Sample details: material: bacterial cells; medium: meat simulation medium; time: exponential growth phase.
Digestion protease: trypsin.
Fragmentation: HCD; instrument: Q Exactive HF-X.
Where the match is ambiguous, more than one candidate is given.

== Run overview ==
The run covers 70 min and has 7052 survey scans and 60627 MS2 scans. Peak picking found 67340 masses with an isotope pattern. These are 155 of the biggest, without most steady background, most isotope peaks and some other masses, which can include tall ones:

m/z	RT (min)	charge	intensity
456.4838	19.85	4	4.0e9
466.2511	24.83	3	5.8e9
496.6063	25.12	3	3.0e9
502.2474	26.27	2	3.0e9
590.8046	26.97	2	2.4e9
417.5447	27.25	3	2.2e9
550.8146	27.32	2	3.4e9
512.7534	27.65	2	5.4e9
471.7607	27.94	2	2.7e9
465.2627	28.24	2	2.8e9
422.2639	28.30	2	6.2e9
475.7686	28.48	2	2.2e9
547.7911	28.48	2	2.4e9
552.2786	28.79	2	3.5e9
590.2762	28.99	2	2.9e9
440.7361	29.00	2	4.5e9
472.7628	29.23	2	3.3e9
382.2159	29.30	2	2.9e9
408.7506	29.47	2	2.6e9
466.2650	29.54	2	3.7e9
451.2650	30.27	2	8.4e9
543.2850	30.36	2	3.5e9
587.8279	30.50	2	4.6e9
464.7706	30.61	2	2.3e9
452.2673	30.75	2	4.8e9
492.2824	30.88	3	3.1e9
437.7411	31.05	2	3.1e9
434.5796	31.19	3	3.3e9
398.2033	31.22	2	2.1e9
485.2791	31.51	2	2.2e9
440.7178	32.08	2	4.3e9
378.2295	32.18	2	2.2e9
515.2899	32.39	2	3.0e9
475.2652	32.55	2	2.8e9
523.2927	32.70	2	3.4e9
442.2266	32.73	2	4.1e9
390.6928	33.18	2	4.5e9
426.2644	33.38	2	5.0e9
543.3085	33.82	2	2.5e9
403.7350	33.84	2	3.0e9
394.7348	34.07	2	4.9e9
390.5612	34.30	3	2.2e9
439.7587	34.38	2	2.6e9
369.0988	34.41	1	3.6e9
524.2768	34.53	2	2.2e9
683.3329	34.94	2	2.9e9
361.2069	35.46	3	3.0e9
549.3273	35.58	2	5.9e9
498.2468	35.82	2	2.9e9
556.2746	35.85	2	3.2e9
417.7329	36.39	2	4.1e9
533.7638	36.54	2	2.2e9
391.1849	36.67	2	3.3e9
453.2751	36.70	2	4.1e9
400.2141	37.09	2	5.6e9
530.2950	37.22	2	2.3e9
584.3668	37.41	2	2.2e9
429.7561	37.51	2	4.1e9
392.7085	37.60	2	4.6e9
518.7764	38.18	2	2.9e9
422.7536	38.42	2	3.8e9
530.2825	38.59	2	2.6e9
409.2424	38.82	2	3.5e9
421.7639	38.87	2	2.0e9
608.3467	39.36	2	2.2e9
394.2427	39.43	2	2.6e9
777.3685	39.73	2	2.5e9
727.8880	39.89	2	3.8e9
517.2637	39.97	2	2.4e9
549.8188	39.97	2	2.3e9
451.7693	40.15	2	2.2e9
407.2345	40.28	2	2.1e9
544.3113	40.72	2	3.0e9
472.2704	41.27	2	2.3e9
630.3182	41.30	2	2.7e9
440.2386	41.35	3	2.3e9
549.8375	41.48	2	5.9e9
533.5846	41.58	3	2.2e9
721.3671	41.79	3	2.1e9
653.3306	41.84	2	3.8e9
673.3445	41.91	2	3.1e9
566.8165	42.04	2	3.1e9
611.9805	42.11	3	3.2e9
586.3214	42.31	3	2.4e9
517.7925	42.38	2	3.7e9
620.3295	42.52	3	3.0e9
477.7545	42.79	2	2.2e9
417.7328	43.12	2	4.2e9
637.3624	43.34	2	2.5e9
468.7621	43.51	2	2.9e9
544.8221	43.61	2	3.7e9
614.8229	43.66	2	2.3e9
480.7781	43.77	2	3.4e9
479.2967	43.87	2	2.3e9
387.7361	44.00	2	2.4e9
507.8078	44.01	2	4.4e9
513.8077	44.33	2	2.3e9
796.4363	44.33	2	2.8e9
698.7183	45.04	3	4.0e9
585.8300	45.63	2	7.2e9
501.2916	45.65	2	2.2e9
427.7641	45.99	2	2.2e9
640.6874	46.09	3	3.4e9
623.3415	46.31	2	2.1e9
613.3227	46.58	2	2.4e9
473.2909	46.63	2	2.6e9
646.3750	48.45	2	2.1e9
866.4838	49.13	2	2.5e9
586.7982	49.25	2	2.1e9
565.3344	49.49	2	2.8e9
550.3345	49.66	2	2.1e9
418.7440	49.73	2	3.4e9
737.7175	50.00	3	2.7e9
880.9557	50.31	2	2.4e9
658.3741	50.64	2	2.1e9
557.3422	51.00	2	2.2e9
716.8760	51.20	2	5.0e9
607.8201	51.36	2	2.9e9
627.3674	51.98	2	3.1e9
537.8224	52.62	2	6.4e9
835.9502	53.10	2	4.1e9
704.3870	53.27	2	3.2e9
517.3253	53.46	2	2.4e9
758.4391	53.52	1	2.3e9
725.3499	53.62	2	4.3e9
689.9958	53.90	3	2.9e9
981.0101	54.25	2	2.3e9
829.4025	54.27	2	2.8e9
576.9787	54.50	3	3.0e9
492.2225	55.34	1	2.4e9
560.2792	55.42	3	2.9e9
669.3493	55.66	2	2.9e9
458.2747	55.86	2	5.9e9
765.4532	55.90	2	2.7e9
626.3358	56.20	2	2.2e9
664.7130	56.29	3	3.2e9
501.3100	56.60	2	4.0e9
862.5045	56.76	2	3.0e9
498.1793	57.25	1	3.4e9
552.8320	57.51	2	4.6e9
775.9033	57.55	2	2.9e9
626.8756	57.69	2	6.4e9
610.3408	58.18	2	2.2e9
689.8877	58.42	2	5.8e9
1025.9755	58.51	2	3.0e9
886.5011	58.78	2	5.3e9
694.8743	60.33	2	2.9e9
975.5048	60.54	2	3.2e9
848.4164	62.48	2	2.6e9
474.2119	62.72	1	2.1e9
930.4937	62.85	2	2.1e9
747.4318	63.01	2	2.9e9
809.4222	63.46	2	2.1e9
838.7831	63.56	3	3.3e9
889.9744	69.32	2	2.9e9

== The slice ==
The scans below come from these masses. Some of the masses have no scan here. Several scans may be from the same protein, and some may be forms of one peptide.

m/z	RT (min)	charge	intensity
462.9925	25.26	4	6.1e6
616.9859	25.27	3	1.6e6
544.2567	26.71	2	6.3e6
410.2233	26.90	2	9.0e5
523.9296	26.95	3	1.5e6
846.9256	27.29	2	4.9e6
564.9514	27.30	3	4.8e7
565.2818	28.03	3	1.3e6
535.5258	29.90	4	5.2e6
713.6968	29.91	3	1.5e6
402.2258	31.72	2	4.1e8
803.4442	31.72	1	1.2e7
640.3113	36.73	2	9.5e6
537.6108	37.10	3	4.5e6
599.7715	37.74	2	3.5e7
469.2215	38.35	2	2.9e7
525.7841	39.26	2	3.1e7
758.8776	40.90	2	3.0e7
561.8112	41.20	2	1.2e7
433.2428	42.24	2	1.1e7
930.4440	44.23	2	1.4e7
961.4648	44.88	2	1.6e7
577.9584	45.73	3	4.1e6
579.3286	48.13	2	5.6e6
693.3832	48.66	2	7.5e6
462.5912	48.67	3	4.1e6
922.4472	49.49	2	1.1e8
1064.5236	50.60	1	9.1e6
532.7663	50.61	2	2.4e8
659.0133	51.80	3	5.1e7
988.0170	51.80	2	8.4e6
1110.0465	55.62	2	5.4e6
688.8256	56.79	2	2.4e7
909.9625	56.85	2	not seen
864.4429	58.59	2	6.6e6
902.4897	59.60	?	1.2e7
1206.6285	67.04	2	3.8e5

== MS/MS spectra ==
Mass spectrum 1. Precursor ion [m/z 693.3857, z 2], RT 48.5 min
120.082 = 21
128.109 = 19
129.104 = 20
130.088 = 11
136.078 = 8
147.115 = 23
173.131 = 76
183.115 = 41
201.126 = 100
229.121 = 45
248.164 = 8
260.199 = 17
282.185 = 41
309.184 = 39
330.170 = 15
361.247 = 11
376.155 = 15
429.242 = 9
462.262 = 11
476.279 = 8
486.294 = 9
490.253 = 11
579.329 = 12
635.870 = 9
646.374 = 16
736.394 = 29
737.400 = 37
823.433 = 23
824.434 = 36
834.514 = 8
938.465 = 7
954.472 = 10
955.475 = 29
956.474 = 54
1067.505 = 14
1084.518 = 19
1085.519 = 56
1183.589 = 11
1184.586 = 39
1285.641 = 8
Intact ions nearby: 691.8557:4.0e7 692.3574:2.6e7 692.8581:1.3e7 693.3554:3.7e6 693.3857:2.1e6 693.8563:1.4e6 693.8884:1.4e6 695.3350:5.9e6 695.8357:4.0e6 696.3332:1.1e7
Ranking:
1. DIGEHVQFTVLK (prob. 99%)
Fragment annotation:
ion	m/z
imm F	120.082
y1-H2O	129.104
y1-NH3	130.088
y1	147.115
a2	201.126
b2	229.121
y2	260.199
y8²⁺	486.294
y10²⁺	579.329
y11²⁺	635.870
y7	834.514
Probable co-eluting peptide: VTVEMSPYDLTK, 2+, precursor 691.85. Ions: y2 248.164, y3 361.247, b4 429.242, y4 476.279, y6 736.394, y7 823.433, y8 954.472

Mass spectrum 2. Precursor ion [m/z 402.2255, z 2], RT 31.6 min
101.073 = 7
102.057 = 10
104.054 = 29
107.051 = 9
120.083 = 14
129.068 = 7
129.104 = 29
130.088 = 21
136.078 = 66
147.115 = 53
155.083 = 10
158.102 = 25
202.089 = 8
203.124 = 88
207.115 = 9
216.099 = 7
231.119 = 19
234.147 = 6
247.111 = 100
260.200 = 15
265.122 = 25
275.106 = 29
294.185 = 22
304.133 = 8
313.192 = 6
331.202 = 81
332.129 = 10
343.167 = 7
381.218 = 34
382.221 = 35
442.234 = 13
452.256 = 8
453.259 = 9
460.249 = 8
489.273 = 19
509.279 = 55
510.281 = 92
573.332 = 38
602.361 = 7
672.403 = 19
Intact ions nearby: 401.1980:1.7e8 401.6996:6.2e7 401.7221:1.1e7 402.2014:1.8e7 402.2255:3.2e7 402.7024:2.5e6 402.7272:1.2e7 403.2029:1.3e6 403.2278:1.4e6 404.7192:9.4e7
Ranking:
1. MVIEPSK (prob. 99%)
Fragment annotation:
ion	m/z
imm E	102.057
imm M	104.054
y1-H2O	129.104
y1-NH3	130.088
y1	147.115
a2	203.124
b2	231.119
y2	234.147
y3-H2O	313.192
y3	331.202
y4-H2O	442.234
y4	460.249
y5	573.332
y6	672.403

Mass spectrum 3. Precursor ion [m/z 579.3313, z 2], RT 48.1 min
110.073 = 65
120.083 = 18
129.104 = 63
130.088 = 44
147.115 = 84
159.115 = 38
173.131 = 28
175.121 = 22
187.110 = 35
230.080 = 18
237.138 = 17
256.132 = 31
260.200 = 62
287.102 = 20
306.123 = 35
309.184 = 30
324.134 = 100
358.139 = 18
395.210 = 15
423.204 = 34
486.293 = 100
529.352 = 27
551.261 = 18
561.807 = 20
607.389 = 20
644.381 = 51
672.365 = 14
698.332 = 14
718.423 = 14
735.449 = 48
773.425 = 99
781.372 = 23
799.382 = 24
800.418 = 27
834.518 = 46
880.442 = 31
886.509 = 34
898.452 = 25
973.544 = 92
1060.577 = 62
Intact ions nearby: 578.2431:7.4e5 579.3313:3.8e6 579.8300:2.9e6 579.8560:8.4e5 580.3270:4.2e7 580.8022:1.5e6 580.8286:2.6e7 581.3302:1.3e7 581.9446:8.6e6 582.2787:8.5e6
Compared with scan 1, this peptide measures about 228.11 Da lighter. Recurring here: scan 1's y1, y2, y7 and y8²⁺.
Ranking:
1. GEHVQFTVLK (prob. 90%)
Fragment annotation:
ion	m/z
imm H	110.073
imm F	120.083
y1-H2O	129.104
y1-NH3	130.088
y1	147.115
int HV	237.138
y2	260.200
b3-H2O	306.123
b3	324.134
a4	395.210
b4	423.204
y8²⁺	486.293
b5	551.261
y5	607.389
b6	698.332
y6-NH3	718.423
y6	735.449
b7-H2O	781.372
b7	799.382
y7	834.518
b8-H2O	880.442
b8	898.452

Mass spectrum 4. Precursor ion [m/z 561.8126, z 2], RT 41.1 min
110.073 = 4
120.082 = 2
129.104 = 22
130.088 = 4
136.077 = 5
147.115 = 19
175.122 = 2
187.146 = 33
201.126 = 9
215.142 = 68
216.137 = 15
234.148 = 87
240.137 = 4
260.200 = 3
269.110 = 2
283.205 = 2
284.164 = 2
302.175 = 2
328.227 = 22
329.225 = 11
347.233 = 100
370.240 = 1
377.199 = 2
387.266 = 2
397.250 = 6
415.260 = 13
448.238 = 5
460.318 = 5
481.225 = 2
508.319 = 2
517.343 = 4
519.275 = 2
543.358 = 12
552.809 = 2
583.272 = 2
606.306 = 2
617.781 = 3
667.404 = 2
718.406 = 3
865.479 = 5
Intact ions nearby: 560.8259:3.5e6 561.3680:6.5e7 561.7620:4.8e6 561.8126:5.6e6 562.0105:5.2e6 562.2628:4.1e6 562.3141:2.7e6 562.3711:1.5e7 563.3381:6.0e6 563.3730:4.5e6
Ranking:
1. EKFTDIELK (prob. 70%)
2. another sequence or form (prob. 30%)
Fragment annotation:
ion	m/z
imm F	120.082
y1-H2O	129.104
y1-NH3	130.088
y1	147.115
b2-H2O	240.137
y2	260.200
precursor-H2O²⁺	552.809
y6	718.406
y7	865.479

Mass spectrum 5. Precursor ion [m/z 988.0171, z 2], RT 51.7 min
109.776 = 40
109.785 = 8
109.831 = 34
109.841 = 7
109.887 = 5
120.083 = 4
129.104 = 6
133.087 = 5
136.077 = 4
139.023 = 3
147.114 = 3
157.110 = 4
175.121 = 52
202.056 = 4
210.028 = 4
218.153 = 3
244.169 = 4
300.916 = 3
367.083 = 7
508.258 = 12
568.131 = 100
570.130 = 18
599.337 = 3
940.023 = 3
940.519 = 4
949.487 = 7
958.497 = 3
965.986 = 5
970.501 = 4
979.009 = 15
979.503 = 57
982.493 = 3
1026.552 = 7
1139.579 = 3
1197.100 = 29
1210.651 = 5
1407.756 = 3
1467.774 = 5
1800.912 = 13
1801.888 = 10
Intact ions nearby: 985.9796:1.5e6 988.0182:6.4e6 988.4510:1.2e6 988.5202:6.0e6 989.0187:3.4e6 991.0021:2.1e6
Ranking:
1. RTNQVAVQEAIQEFADR (prob. 90%)
Fragment annotation:
ion	m/z
imm F	120.083
y1-H2O	157.110
y1	175.121
y4	508.258
b5	599.337
y8	949.487
precursor-H2O²⁺	979.009
precursor-NH3²⁺	979.503
b9	1026.552
b13	1467.774
b16	1800.912
y16-NH3	1801.888

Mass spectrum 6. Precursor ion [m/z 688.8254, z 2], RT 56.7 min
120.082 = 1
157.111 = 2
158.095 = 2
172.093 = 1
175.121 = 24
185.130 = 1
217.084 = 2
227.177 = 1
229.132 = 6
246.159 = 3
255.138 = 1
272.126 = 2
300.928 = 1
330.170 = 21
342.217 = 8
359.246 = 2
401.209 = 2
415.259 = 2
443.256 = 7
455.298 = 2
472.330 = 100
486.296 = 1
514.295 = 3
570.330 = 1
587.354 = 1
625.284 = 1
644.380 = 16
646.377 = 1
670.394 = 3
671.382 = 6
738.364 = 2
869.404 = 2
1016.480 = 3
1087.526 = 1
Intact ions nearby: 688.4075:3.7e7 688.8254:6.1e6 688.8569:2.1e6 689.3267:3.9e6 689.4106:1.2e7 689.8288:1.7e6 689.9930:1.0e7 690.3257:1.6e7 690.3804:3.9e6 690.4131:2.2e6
Ranking:
1. TSTAFMLTDMMK (prob. 90%)
Fragment annotation:
ion	m/z
imm F	120.082
b3-H2O	272.126
y6	738.364
y7	869.404
y8	1016.480

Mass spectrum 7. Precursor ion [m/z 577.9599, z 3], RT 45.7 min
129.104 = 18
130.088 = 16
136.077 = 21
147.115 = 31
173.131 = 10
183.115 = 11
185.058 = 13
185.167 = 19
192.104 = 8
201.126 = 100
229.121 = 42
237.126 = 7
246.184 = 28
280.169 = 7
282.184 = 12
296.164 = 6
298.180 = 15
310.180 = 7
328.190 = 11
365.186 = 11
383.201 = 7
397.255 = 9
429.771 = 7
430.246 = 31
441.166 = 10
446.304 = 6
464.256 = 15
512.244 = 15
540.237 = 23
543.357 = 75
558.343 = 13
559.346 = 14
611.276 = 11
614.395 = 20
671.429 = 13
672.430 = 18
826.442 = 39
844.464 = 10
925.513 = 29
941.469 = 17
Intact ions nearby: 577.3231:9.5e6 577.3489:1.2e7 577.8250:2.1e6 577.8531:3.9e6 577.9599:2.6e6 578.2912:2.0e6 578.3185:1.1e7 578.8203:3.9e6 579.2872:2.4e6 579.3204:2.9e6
Ranking:
1. YTGTTIDVYNWDRK (prob. 60%)
2. another sequence or form (prob. 40%)
Fragment annotation:
ion	m/z
y1-H2O	129.104
y1-NH3	130.088
imm Y	136.077
y1	147.115
a2	237.126

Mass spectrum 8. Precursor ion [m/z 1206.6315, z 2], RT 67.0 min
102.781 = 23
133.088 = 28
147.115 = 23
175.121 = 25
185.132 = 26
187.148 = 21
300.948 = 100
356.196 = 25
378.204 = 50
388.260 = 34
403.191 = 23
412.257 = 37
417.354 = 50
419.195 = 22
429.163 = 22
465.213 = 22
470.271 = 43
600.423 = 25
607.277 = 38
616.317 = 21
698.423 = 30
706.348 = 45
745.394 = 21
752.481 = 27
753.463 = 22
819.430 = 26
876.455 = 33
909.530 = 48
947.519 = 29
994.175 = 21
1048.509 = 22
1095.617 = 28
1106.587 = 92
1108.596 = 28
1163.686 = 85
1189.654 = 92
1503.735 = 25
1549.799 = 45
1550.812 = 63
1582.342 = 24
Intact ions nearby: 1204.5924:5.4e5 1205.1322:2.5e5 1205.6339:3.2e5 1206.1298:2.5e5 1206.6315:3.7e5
Ranking: not identified

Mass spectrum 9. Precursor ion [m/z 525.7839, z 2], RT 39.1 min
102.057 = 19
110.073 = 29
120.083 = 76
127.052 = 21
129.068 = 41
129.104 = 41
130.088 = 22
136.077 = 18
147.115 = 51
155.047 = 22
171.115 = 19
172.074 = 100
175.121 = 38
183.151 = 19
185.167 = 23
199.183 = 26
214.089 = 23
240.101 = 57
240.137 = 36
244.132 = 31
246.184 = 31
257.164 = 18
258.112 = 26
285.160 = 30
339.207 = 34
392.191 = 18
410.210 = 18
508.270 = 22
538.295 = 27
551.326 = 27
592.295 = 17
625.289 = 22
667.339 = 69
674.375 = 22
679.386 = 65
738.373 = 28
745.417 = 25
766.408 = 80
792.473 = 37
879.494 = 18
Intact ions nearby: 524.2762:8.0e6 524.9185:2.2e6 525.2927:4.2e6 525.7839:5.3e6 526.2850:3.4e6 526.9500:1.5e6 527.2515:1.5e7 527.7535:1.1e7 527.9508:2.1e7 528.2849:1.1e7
Ranking:
1. GNIVEYEVK (prob. 99%)
Fragment annotation:
ion	m/z
imm E	102.057
y1-H2O	129.104
y1-NH3	130.088
imm Y	136.077
y1	147.115
b2-NH3	155.047
b2	172.074
y2	246.184
a3	257.164
b3	285.160
y4	538.295
y5	667.339
y6	766.408
y7	879.494

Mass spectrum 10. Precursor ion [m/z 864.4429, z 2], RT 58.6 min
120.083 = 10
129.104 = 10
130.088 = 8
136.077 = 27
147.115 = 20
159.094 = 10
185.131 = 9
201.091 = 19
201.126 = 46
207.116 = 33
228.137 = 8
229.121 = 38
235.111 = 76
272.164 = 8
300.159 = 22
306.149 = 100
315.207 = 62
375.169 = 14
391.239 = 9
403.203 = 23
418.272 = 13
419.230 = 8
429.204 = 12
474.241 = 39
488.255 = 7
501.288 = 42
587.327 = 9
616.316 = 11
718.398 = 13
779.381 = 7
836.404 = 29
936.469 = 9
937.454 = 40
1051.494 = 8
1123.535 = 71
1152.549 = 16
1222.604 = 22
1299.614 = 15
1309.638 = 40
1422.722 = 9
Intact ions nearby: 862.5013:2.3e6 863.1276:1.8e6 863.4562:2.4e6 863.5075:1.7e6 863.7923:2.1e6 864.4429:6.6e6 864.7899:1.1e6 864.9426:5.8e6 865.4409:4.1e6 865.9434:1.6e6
Ranking:
1. AYALSVWTGYDWPAK (prob. 90%)
Fragment annotation:
ion	m/z
y1-H2O	129.104
y1-NH3	130.088
imm Y	136.077
y1	147.115
imm W	159.094
int AL	185.131
y2-NH3	201.126
a2	207.116
b2	235.111
int ALS	272.164
b3	306.149
y3	315.207
a4	391.239
b4	419.230
int SVWT	474.241
b5-H2O	488.255
y4	501.288
b6-H2O	587.327
y5	616.316
y6	779.381
y7	836.404
y8	937.454
y9	1123.535
y10	1222.604
y11	1309.638
y12	1422.722

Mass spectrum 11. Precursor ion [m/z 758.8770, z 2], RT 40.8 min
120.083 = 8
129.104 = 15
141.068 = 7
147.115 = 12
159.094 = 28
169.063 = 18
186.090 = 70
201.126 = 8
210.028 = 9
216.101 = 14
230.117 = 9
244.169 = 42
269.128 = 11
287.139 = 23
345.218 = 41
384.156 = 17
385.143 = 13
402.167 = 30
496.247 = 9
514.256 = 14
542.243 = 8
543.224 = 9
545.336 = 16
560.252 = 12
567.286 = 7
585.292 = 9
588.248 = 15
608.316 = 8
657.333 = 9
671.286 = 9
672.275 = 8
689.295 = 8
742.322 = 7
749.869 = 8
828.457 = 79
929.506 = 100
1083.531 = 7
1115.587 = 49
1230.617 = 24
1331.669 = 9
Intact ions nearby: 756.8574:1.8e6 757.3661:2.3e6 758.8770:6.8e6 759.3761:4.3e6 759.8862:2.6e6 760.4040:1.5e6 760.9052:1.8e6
Ranking:
1. ANTDWTAPDTVTPK (prob. 99%)
Fragment annotation:
ion	m/z
y1-H2O	129.104
y1	147.115
imm W	159.094
b2-NH3	169.063
b2	186.090
int TV	201.126
int NT	216.101
y2	244.169
b3-H2O	269.128
b3	287.139
y3	345.218
b4-H2O	384.156
b4-NH3	385.143
b4	402.167
int PDTVT	514.256
y5	545.336
a5	560.252
b5	588.248
y12-H2O²⁺	657.333
b6-H2O	671.286
b6-NH3	672.275
b6	689.295
b7-H2O	742.322
precursor-H2O²⁺	749.869
y8	828.457
y9	929.506
y10	1115.587
y11	1230.617
y12	1331.669

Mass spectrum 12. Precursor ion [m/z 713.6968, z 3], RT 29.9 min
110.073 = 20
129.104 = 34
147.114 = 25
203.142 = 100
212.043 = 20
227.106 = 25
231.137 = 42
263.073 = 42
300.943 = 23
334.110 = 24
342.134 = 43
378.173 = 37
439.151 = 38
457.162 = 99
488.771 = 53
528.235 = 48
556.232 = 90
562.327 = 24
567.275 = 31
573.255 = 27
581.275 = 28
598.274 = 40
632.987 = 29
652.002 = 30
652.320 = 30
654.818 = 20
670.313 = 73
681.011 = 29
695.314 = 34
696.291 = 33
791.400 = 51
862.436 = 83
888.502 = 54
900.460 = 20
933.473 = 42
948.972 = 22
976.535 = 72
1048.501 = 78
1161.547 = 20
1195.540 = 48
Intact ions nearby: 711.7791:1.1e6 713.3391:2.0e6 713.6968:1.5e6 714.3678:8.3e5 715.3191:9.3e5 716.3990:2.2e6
Ranking:
1. LQNAHNVASKLEQDGEEQK as its M+1 isotope (prob. 25%)
2. VMNANKPGNAGSYGFAVEKGK (prob. 10%)
3. another sequence or form (prob. 65%)
More than one sequence is compatible with the scan.
Fragment annotation for the leading candidate:
ion	m/z
imm H	110.073
y1-H2O	129.104
y1	147.114
y5-NH3	573.255
y17²⁺	948.972

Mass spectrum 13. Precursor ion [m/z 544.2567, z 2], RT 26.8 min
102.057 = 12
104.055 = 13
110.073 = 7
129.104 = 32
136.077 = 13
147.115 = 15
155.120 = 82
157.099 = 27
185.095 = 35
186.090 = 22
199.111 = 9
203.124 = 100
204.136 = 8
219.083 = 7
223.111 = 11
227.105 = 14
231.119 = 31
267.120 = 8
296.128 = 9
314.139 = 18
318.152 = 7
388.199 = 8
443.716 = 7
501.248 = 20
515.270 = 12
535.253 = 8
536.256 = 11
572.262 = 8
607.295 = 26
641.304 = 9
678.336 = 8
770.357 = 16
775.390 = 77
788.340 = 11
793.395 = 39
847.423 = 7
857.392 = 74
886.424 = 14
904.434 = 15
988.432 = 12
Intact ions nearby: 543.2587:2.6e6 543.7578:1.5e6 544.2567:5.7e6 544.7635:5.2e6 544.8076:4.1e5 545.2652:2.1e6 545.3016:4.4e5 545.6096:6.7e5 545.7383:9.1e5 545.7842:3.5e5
Ranking:
1. VMSYAM[Oxidation]QNK (prob. 99%)
Fragment annotation:
ion	m/z
imm M	104.055
y1-H2O	129.104
imm Y	136.077
y1	147.115
a2	203.124
b2	231.119
b3	318.152
precursor-H2O²⁺	535.253
y4	536.256
y5	607.295
y6	770.357
y7-CH4SO	793.395
y7	857.392
y8	988.432

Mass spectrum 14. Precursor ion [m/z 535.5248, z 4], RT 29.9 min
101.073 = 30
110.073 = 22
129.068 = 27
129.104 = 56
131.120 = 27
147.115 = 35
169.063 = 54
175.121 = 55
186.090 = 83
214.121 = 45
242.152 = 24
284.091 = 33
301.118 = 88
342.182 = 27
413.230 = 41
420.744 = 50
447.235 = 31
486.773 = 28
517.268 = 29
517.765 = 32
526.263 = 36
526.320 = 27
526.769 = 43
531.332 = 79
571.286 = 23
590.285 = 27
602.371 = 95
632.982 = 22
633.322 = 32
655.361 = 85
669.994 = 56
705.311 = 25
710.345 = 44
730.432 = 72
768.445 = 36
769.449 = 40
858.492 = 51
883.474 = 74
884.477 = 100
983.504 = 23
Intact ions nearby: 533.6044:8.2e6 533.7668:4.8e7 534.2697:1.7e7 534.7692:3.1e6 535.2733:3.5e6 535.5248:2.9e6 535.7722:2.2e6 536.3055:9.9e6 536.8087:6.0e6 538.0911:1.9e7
Ranking:
1. LQNAHNVASKLEQDGEEQK as its M+1 isotope (prob. 85%)
2. another sequence or form (prob. 15%)
Fragment annotation:
ion	m/z
imm Q	101.073
imm H	110.073
y1-H2O	129.104
y1	147.115
b2	242.152
y15³⁺	571.286
y5	590.285
y17³⁺	632.982
y6	705.311

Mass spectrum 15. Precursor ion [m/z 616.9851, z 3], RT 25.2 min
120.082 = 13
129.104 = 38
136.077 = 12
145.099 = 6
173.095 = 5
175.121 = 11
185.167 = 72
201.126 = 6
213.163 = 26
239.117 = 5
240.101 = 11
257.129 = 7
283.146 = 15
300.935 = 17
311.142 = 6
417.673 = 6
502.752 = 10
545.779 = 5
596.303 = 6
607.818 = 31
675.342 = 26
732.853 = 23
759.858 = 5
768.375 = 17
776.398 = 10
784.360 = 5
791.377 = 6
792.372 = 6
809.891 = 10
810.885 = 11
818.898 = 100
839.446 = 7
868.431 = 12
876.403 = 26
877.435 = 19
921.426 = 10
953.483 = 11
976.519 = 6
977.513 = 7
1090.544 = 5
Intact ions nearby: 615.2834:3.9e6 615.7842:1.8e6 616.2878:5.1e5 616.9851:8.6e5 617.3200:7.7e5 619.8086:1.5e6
Ranking:
1. IVTADGTTHNYNTTGKR (prob. 99%)
Fragment annotation:
ion	m/z
imm Y	136.077
int TA-CO	145.099
int TA	173.095
y1	175.121
a2	185.167
int VT	201.126
b2	213.163
int TH	239.117
y9²⁺	545.779
y10²⁺	596.303
y12²⁺	675.342
y13²⁺	732.853
y14-NH3²⁺	759.858
y14²⁺	768.375
y15-H2O²⁺	809.891
y15²⁺	818.898
y7	839.446
y16²⁺	868.431
y8	953.483
y9	1090.544

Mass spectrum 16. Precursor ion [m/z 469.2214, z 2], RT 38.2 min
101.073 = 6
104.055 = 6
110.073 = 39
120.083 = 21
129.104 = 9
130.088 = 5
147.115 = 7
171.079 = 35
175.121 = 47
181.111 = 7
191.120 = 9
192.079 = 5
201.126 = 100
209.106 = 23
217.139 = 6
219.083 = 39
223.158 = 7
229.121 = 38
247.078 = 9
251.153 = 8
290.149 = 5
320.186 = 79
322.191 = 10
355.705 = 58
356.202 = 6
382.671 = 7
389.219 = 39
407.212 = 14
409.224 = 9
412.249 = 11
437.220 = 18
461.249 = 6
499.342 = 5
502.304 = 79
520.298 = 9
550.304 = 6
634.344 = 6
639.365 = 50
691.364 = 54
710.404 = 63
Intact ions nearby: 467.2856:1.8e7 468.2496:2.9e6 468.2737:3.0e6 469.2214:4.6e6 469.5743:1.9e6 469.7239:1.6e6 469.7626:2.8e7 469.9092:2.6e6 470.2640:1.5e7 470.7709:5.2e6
Ranking:
1. DMGNITMR (prob. 99%)
Fragment annotation:
ion	m/z
imm M	104.055
y1	175.121
a2	219.083
b2	247.078
y3	407.212
y4	520.298
y5	634.344
y6	691.364
Probable co-eluting peptide: DIAHIVDR, 2+, precursor 469.76. Ions: b2 229.121, y2 290.149, y3 389.219, b4 437.220, y4 502.304, b5 550.304, y5 639.365, y6 710.404

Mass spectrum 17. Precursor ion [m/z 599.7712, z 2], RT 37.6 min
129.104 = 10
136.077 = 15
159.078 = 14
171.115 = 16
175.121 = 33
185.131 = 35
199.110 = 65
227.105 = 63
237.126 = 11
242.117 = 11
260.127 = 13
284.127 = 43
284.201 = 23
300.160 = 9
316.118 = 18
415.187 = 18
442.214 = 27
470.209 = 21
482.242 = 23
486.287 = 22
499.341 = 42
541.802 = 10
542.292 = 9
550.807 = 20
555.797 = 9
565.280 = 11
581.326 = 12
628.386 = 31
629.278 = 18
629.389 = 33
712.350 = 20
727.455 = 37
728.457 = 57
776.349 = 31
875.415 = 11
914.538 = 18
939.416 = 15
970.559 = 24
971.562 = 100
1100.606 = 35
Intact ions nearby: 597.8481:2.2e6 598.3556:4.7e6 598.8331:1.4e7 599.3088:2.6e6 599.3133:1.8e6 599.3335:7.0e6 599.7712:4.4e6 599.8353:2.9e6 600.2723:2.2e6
Ranking:
1. TGTYFM[Oxidation]GYSR (prob. 99%)
Fragment annotation:
ion	m/z
imm Y	136.077
b2	159.078
y1	175.121
b3-H2O	242.117
b3	260.127
y7²⁺	470.209
y4	482.242
y5-CH4SO	565.280
y5	629.278
y6-CH4SO	712.350
y6	776.349
y7-CH4SO	875.415
y7	939.416

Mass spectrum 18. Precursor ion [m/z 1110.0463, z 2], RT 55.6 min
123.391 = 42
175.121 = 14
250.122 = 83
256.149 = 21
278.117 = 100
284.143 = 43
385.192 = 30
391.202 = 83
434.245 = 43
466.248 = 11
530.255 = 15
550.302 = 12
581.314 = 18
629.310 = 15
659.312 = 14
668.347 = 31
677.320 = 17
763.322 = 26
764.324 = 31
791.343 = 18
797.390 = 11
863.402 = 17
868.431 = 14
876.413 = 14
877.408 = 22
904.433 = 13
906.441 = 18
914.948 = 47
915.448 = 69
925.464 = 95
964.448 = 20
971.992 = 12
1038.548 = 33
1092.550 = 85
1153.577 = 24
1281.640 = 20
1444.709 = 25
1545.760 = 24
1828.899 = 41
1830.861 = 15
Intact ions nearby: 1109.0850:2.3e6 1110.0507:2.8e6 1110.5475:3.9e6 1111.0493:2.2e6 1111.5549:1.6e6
Ranking:
1. NYIPWTYQDLPAQYYQR (prob. 99%)
Fragment annotation:
ion	m/z
y1	175.121
a2	250.122
int PW-CO	256.149
b2	278.117
int PW	284.143
int PWT	385.192
b3	391.202
y3	466.248
y4	629.310
int PWTYQD	791.343
y14-NH3²⁺	906.441
y14²⁺	914.948
y14²⁺ M+1	915.448
y7	925.464
y8	1038.548
y9	1153.577
y10	1281.640
y11	1444.709
y12	1545.760
y14	1828.899

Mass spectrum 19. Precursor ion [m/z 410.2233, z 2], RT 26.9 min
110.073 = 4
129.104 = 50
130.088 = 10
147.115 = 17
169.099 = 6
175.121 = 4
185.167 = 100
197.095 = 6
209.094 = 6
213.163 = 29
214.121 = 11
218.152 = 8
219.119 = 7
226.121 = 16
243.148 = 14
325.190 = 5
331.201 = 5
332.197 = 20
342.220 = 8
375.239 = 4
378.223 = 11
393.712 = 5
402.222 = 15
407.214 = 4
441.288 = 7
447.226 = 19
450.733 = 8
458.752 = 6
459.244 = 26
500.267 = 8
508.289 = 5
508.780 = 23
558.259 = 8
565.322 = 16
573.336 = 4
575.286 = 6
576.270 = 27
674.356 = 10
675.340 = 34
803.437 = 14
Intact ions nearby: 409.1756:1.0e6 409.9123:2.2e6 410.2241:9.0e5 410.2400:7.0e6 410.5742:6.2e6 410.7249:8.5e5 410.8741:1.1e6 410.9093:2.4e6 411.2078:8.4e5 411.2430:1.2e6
Against scan 2, the neutral mass is about 16.00 Da heavier. Recurring here: that scan's y1, y3 and y5.
Ranking:
1. M[Oxidation]VIEPSK (prob. 85%)
2. another sequence or form (prob. 15%)
Fragment annotation:
ion	m/z
y1-NH3	130.088
y1	147.115
a2	219.119
y3	331.201
a3	332.197
y5	573.336

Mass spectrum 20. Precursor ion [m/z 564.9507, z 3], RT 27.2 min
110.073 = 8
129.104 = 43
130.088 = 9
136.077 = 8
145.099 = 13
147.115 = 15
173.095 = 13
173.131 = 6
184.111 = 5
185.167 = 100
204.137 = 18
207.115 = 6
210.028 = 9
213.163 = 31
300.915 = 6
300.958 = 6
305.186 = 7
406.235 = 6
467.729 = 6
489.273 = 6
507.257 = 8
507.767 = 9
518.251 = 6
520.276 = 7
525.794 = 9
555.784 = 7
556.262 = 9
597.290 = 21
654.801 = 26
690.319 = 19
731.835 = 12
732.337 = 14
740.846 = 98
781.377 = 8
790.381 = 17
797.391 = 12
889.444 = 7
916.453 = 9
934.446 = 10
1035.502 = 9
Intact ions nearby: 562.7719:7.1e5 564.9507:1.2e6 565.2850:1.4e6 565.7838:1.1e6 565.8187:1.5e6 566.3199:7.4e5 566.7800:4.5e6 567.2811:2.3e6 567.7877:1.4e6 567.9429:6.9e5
Relative to scan 15, the neutral mass is about 156.10 Da lighter. The peaks in common include scan 15's b2. Shifted by that mass, divided by the ion's charge: scan 15's y8 to 797.391 (y7 here), y9 to 934.446 (y8 here), y9²⁺ to 467.729 (y8²⁺ here), y10²⁺ to 518.251 (y9²⁺ here), y12²⁺ to 597.290 (y11²⁺ here).
Ranking:
1. IVTADGTTHNYNTTGK (prob. 99%)
Fragment annotation:
ion	m/z
imm H	110.073
y1-H2O	129.104
y1-NH3	130.088
imm Y	136.077
int TA-CO	145.099
y1	147.115
int TA	173.095
a2	185.167
y2	204.137
b2	213.163
y3	305.186
y4	406.235
y8²⁺	467.729
y9²⁺	518.251
y5	520.276
y11²⁺	597.290
y12²⁺	654.801
y13²⁺	690.319
y14-H2O²⁺	731.835
y14-NH3²⁺	732.337
y14²⁺	740.846
y15-H2O²⁺	781.377
y15²⁺	790.381
y7	797.391
y8	934.446
y9	1035.502

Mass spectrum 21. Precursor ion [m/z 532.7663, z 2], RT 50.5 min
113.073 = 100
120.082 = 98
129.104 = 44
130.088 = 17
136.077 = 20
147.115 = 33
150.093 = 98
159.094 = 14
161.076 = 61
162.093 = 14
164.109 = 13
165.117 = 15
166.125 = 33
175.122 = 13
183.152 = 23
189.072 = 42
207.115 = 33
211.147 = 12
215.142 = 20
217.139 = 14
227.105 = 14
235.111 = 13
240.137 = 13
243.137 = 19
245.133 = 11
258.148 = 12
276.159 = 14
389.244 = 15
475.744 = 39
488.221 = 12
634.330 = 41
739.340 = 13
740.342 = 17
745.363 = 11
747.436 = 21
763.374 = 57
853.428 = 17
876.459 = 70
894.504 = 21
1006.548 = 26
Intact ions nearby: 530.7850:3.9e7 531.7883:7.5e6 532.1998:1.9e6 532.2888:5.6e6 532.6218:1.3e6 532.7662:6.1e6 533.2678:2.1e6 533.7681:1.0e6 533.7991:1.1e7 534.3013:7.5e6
Ranking:
1. GMLENMLEK (prob. 99%)
Fragment annotation:
ion	m/z
y1-H2O	129.104
y1-NH3	130.088
y1	147.115
a2	161.076
b2	189.072
y2-H2O	258.148
y2	276.159
y3	389.244
int MLEN	488.221
y5	634.330
y6-H2O	745.363
y6	763.374
y7	876.459

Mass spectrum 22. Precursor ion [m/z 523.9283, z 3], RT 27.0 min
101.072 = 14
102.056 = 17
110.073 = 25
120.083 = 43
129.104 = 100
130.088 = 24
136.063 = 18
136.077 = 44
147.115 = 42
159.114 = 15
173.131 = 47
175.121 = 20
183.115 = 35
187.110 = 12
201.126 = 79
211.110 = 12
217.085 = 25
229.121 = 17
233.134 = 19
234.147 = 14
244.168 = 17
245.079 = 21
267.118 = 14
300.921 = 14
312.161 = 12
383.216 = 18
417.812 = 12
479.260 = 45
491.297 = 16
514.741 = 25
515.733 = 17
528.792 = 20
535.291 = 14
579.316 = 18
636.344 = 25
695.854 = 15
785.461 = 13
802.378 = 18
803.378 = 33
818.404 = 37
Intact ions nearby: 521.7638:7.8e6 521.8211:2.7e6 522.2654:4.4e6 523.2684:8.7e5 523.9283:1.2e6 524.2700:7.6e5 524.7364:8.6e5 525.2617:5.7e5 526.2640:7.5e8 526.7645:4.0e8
Ranking:
1. DEDKLQN[Deamidated]AHNVASK (prob. 20%)
2. DEDKLQNAHN[Deamidated]VASK (prob. 15%)
3. another sequence or form (prob. 65%)
Same sequence; the site is what is uncertain.
Fragment annotation for the leading candidate:
ion	m/z
imm Q	101.072
imm E	102.056
imm H	110.073
y1-NH3	130.088
y1	147.115
a2	217.085
y2	234.147
b2	245.079

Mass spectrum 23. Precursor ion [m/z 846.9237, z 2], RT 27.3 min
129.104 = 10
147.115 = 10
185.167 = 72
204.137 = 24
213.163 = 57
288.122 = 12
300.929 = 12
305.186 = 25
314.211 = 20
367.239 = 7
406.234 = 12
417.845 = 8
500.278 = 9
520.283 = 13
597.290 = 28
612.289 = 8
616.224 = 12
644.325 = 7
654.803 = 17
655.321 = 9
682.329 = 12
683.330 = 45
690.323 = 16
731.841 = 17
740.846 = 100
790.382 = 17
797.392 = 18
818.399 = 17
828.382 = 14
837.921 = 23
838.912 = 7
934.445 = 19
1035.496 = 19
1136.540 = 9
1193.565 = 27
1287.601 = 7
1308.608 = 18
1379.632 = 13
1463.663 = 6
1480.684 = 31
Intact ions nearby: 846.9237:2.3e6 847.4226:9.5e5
Same neutral mass as scan 20, at another charge and at about the same time. Recurring here: scan 20's y7, y8, y9, y11²⁺, y12²⁺, y13²⁺, y14²⁺ and y15²⁺.
Ranking:
1. IVTADGTTHNYNTTGK (prob. 99%)
Fragment annotation:
ion	m/z
y1-H2O	129.104
y1	147.115
a2	185.167
y2	204.137
b2	213.163
int TAD	288.122
y3	305.186
b3	314.211
b4-H2O	367.239
y4	406.234
b5	500.278
y5	520.283
y11²⁺	597.290
y12²⁺	654.803
y13²⁺	690.323
y14-H2O²⁺	731.841
y14²⁺	740.846
y15²⁺	790.382
y7	797.392
precursor-H2O²⁺	837.921
y8	934.445
y9	1035.496
y10	1136.540
y11	1193.565
b12	1287.601
y12	1308.608
y13	1379.632
y14-NH3	1463.663
y14	1480.684

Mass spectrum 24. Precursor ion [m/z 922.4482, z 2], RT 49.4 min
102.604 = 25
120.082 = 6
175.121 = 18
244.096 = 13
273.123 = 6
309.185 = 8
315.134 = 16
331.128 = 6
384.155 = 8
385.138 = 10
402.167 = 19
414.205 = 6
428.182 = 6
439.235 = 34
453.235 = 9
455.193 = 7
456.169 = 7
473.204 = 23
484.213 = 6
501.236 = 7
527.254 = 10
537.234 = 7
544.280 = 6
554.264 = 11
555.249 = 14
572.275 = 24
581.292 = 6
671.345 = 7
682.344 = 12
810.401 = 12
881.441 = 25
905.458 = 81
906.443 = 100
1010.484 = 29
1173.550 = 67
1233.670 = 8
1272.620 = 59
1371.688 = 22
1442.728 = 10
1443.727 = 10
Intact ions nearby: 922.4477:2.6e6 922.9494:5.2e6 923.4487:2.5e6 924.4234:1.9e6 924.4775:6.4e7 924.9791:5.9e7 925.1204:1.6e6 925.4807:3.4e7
Ranking:
1. ASNEAVVYEAQTQFMR (prob. 99%)
Fragment annotation:
ion	m/z
imm F	120.082
y1	175.121
int NE	244.096
b3	273.123
int NEA	315.134
int SNE	331.128
b4-H2O	384.155
b4-NH3	385.138
b4	402.167
int NEAV	414.205
y3	453.235
b5-H2O	455.193
b5	473.204
a6	544.280
b6-H2O	554.264
b6-NH3	555.249
b6	572.275
y4	581.292
b7	671.345
y5	682.344
y6	810.401
y7	881.441
y8	1010.484
y9	1173.550
y10	1272.620
y11	1371.688
y12	1442.728
y12 M+1	1443.727

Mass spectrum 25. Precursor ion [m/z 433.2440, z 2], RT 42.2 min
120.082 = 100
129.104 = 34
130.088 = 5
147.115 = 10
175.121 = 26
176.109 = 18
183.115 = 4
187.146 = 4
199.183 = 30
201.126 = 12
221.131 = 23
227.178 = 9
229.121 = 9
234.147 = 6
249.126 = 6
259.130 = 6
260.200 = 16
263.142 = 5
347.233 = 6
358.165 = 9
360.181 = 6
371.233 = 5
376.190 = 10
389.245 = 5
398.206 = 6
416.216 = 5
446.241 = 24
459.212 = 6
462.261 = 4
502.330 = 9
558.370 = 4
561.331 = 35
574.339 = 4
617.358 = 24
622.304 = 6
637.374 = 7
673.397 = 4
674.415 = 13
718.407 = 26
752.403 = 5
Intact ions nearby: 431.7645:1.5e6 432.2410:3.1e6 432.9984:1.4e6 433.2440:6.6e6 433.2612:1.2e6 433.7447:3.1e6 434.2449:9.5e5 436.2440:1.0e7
Ranking:
1. FTDIELK (prob. 99%)
Fragment annotation:
ion	m/z
imm F	120.082
y1-H2O	129.104
y1-NH3	130.088
y1	147.115
int DI-CO	201.126
a2	221.131
int DI	229.121
b2	249.126
y2	260.200
int DIE	358.165
y3-H2O	371.233
y3	389.245
int TDIE	459.212
y4	502.330
y5	617.358
y6	718.407

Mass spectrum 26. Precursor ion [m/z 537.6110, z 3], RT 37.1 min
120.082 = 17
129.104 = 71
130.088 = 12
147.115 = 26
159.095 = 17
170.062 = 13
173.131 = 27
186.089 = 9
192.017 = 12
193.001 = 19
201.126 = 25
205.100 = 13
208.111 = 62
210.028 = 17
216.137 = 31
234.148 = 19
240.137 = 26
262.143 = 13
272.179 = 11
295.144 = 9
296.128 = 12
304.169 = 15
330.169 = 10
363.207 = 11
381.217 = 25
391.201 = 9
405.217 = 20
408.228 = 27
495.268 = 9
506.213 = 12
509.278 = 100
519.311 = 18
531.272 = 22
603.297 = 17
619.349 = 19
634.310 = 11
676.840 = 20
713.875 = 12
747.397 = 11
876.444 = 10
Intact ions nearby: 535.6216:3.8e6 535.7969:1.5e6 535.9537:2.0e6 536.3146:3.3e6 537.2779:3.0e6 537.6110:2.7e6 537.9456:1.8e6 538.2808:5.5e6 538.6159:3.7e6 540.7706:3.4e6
Ranking:
1. EKFTDIELKDEDK as its M+1 isotope (prob. 99%)
Fragment annotation:
ion	m/z
imm F	120.082
y1-H2O	129.104
y1-NH3	130.088
y1	147.115
b2-H2O	240.137
y2	262.143
int TDI	330.169
b3	405.217
y8²⁺	495.268
y4	506.213
precursor-H2O³⁺	531.272
y5	634.310
y11²⁺	676.840
y6	747.397
y7	876.444

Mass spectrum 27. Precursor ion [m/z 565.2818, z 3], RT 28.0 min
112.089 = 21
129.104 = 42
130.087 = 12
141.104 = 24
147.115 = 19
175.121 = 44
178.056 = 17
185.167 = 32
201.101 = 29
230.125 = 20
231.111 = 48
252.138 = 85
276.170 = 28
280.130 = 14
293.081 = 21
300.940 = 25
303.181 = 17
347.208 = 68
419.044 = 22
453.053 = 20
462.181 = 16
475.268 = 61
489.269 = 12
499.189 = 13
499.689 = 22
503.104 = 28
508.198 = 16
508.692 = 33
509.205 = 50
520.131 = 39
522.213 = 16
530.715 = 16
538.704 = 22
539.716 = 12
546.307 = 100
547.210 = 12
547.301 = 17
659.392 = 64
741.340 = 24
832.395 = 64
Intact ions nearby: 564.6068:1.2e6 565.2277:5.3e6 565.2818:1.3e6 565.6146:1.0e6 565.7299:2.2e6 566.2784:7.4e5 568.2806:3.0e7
Ranking:
1. IVTADGTTHNYN[Deamidated]TTGK (prob. 20%)
2. IVTADGTTHN[Deamidated]YNTTGK (prob. 20%)
3. another sequence or form (prob. 60%)
Same sequence; the site is what is uncertain.
Fragment annotation for the leading candidate:
ion	m/z
y1-NH3	130.087
y1	147.115
a2	185.167
y14²⁺	741.340

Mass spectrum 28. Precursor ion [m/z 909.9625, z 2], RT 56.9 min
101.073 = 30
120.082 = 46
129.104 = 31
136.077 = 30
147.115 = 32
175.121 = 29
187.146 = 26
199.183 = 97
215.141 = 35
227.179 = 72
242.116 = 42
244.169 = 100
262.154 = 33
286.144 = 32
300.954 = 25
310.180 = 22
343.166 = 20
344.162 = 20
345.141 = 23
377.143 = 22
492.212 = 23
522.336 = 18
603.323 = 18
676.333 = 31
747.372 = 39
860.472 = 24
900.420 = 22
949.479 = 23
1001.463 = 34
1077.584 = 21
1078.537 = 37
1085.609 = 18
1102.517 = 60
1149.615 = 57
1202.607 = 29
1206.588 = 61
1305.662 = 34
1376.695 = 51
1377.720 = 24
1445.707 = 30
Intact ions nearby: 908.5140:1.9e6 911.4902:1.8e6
Ranking:
1. TNQVAVQEAIQEFADR (prob. 90%)
2. LIFDNLTTSYQYDPK as its M+1 isotope (prob. 5%)
More than one sequence is compatible with the scan.
Fragment annotation for the leading candidate:
ion	m/z
imm Q	101.073
imm F	120.082
y1	175.121
b3	344.162
y8	949.479
y9	1078.537
y10	1206.588
y11	1305.662
y12	1376.695

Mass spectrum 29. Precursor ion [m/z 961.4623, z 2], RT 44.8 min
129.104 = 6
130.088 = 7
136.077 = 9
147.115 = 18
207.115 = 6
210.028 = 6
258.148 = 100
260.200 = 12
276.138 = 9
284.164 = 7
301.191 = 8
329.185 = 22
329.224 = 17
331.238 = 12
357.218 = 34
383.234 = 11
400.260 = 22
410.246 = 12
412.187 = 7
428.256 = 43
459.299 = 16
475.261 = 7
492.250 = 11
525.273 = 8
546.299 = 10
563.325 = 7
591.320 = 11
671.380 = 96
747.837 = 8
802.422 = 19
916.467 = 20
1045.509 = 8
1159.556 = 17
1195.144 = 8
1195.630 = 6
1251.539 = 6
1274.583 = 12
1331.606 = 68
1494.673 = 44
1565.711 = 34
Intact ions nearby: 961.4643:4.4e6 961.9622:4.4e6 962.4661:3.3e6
Ranking:
1. SGLVAYGDNENMPDQAIK (prob. 99%)
Fragment annotation:
ion	m/z
y1-H2O	129.104
y1-NH3	130.088
imm Y	136.077
y1	147.115
b3	258.148
y2	260.200
a4	329.224
y3	331.238
b4	357.218
a5	400.260
b5-H2O	410.246
int PDQA	412.187
b5	428.256
y4	459.299
int PDQAI	525.273
a6	563.325
b6	591.320
y6	671.380
y13²⁺	747.837
y7	802.422
y8	916.467
y9	1045.509
y10	1159.556
b12	1251.539
y11	1274.583
y12	1331.606
y13	1494.673
y14	1565.711

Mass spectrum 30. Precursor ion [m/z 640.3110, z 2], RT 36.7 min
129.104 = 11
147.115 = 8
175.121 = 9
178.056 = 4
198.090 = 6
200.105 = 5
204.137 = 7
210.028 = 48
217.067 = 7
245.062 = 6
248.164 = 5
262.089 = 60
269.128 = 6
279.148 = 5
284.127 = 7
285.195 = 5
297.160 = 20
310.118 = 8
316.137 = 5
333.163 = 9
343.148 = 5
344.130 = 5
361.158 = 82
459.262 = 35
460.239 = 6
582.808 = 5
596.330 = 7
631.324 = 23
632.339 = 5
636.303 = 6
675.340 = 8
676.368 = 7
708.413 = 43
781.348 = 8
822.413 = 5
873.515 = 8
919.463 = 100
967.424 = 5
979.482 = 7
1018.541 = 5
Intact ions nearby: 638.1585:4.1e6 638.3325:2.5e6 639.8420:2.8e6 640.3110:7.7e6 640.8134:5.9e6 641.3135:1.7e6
Ranking:
1. M[Oxidation]NVPFSEPASGK (prob. 99%)
Fragment annotation:
ion	m/z
y1-H2O	129.104
y1	147.115
b2-CH4SO	198.090
y2	204.137
b2-NH3	245.062
b2	262.089
b3-CH4SO	297.160
a3	333.163
b3-H2O	343.148
b3-NH3	344.130
b3	361.158
y5	459.262
y9²⁺	460.239
y7	675.340
y8	822.413
y9	919.463
y10	1018.541

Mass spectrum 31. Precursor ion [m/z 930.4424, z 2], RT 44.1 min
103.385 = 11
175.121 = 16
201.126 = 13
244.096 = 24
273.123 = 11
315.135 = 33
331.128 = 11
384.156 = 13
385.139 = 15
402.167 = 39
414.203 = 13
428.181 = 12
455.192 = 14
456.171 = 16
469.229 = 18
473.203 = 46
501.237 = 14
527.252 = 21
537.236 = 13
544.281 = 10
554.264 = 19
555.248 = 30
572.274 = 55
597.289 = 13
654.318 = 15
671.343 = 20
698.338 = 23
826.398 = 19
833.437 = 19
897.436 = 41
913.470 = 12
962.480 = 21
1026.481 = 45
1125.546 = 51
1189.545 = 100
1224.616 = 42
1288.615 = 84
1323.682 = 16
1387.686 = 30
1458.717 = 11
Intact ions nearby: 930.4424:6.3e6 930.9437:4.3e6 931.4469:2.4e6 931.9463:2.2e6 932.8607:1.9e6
Compared with scan 24, the neutral mass is about 15.99 Da heavier. Shared peaks include scan 24's b3, b4, b5, b6, b7 and y1. Shifted by that mass: that scan's y3 to 469.229, y4 to 597.289, y5 to 698.338, y6 to 826.398, y7 to 897.436.
Ranking:
1. ASNEAVVYEAQTQFM[Oxidation]R (prob. 99%)
Fragment annotation:
ion	m/z
y1	175.121
int NE	244.096
b3	273.123
int NEA	315.135
int SNE	331.128
b4-H2O	384.156
b4-NH3	385.139
b4	402.167
int NEAV	414.203
b5-H2O	455.192
y3	469.229
b5	473.203
a6	544.281
b6-H2O	554.264
b6-NH3	555.248
b6	572.274
y4	597.289
b7-NH3	654.318
b7	671.343
y5	698.338
y6	826.398
y7-CH4SO	833.437
y7	897.436
y8-CH4SO	962.480
y8	1026.481
y9-CH4SO	1125.546
y9	1189.545
y10-CH4SO	1224.616
y10	1288.615
y11-CH4SO	1323.682
y11	1387.686
y12	1458.717

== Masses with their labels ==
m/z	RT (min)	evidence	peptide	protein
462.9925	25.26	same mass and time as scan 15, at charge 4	IVTADGTTHNYNTTGKR	Penicillin-binding protein (A0AB35FZD1)
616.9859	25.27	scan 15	IVTADGTTHNYNTTGKR	Penicillin-binding protein (A0AB35FZD1)
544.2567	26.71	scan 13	VMSYAM[Oxidation]QNK	Penicillin-binding protein (A0AB35FZD1)
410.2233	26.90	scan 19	M[Oxidation]VIEPSK	Dyp-type peroxidase (A0AB35G0G0)
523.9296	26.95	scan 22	DEDKLQN[Deamidated]AHNVASK (only a guess)	Dyp-type peroxidase (A0AB35G0G0), if the peptide is right
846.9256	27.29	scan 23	IVTADGTTHNYNTTGK	Penicillin-binding protein (A0AB35FZD1)
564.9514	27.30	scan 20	IVTADGTTHNYNTTGK	Penicillin-binding protein (A0AB35FZD1)
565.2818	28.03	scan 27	IVTADGTTHNYN[Deamidated]TTGK (only a guess)	Penicillin-binding protein (A0AB35FZD1), if the peptide is right
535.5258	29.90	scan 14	LQNAHNVASKLEQDGEEQK as its M+1 isotope	Dyp-type peroxidase (A0AB35G0G0)
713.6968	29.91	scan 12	LQNAHNVASKLEQDGEEQK as its M+1 isotope (only a guess)	Dyp-type peroxidase (A0AB35G0G0), if the peptide is right
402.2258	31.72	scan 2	MVIEPSK	Dyp-type peroxidase (A0AB35G0G0)
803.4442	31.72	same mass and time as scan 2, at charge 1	MVIEPSK	Dyp-type peroxidase (A0AB35G0G0)
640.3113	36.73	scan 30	M[Oxidation]NVPFSEPASGK	Dyp-type peroxidase (A0AB35G0G0)
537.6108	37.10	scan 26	EKFTDIELKDEDK as its M+1 isotope	Dyp-type peroxidase (A0AB35G0G0)
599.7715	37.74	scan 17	TGTYFM[Oxidation]GYSR	Dyp-type peroxidase (A0AB35G0G0)
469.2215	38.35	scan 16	DMGNITMR	Penicillin-binding protein (A0AB35FZD1)
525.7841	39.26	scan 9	GNIVEYEVK	Penicillin-binding protein (A0AB35FZD1)
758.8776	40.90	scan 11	ANTDWTAPDTVTPK	Penicillin-binding protein (A0AB35FZD1)
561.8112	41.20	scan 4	EKFTDIELK (uncertain)	Dyp-type peroxidase (A0AB35G0G0), if the peptide is right
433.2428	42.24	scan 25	FTDIELK	Dyp-type peroxidase (A0AB35G0G0)
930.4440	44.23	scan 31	ASNEAVVYEAQTQFM[Oxidation]R	Dyp-type peroxidase (A0AB35G0G0)
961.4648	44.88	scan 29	SGLVAYGDNENMPDQAIK	Penicillin-binding protein (A0AB35FZD1)
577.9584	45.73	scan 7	YTGTTIDVYNWDRK (uncertain)	Penicillin-binding protein (A0AB35FZD1), if the peptide is right
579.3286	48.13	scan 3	GEHVQFTVLK	Dyp-type peroxidase (A0AB35G0G0)
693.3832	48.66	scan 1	DIGEHVQFTVLK	Dyp-type peroxidase (A0AB35G0G0)
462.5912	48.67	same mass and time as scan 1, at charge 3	DIGEHVQFTVLK	Dyp-type peroxidase (A0AB35G0G0)
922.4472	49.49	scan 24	ASNEAVVYEAQTQFMR	Dyp-type peroxidase (A0AB35G0G0)
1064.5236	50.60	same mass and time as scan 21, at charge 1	GMLENMLEK	Dyp-type peroxidase (A0AB35G0G0)
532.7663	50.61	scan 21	GMLENMLEK	Dyp-type peroxidase (A0AB35G0G0)
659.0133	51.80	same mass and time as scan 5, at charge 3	RTNQVAVQEAIQEFADR	Dyp-type peroxidase (A0AB35G0G0)
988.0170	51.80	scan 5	RTNQVAVQEAIQEFADR	Dyp-type peroxidase (A0AB35G0G0)
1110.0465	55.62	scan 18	NYIPWTYQDLPAQYYQR	Penicillin-binding protein (A0AB35FZD1)
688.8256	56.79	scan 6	TSTAFMLTDMMK	Penicillin-binding protein (A0AB35FZD1)
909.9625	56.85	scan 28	TNQVAVQEAIQEFADR	Dyp-type peroxidase (A0AB35G0G0)
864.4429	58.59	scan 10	AYALSVWTGYDWPAK	Penicillin-binding protein (A0AB35FZD1)
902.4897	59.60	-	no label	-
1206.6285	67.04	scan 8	no label	-

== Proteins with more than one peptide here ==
- Scans 1, 2, 3, 5, 14, 17, 19, 21, 24, 25, 26, 28, 30 and 31: 12 peptides of Dyp-type peroxidase (KII88_06420, A0AB35G0G0). These scans cover residues 1-7, 14-25, 28-44, 114-129, 213-244, 248-269 and 276-284 of its 318 residues. Scans 4, 12 and 22 may belong here too.
- Scans 6, 9, 10, 11, 13, 15, 16, 18, 20, 23 and 29: 10 peptides of Penicillin-binding protein (KII88_04440, A0AB35FZD1). These scans cover residues 454-461, 536-552, 556-567, 590-607, 617-671 and 674-682 of its 722 residues. Scans 7 and 27 may belong here too.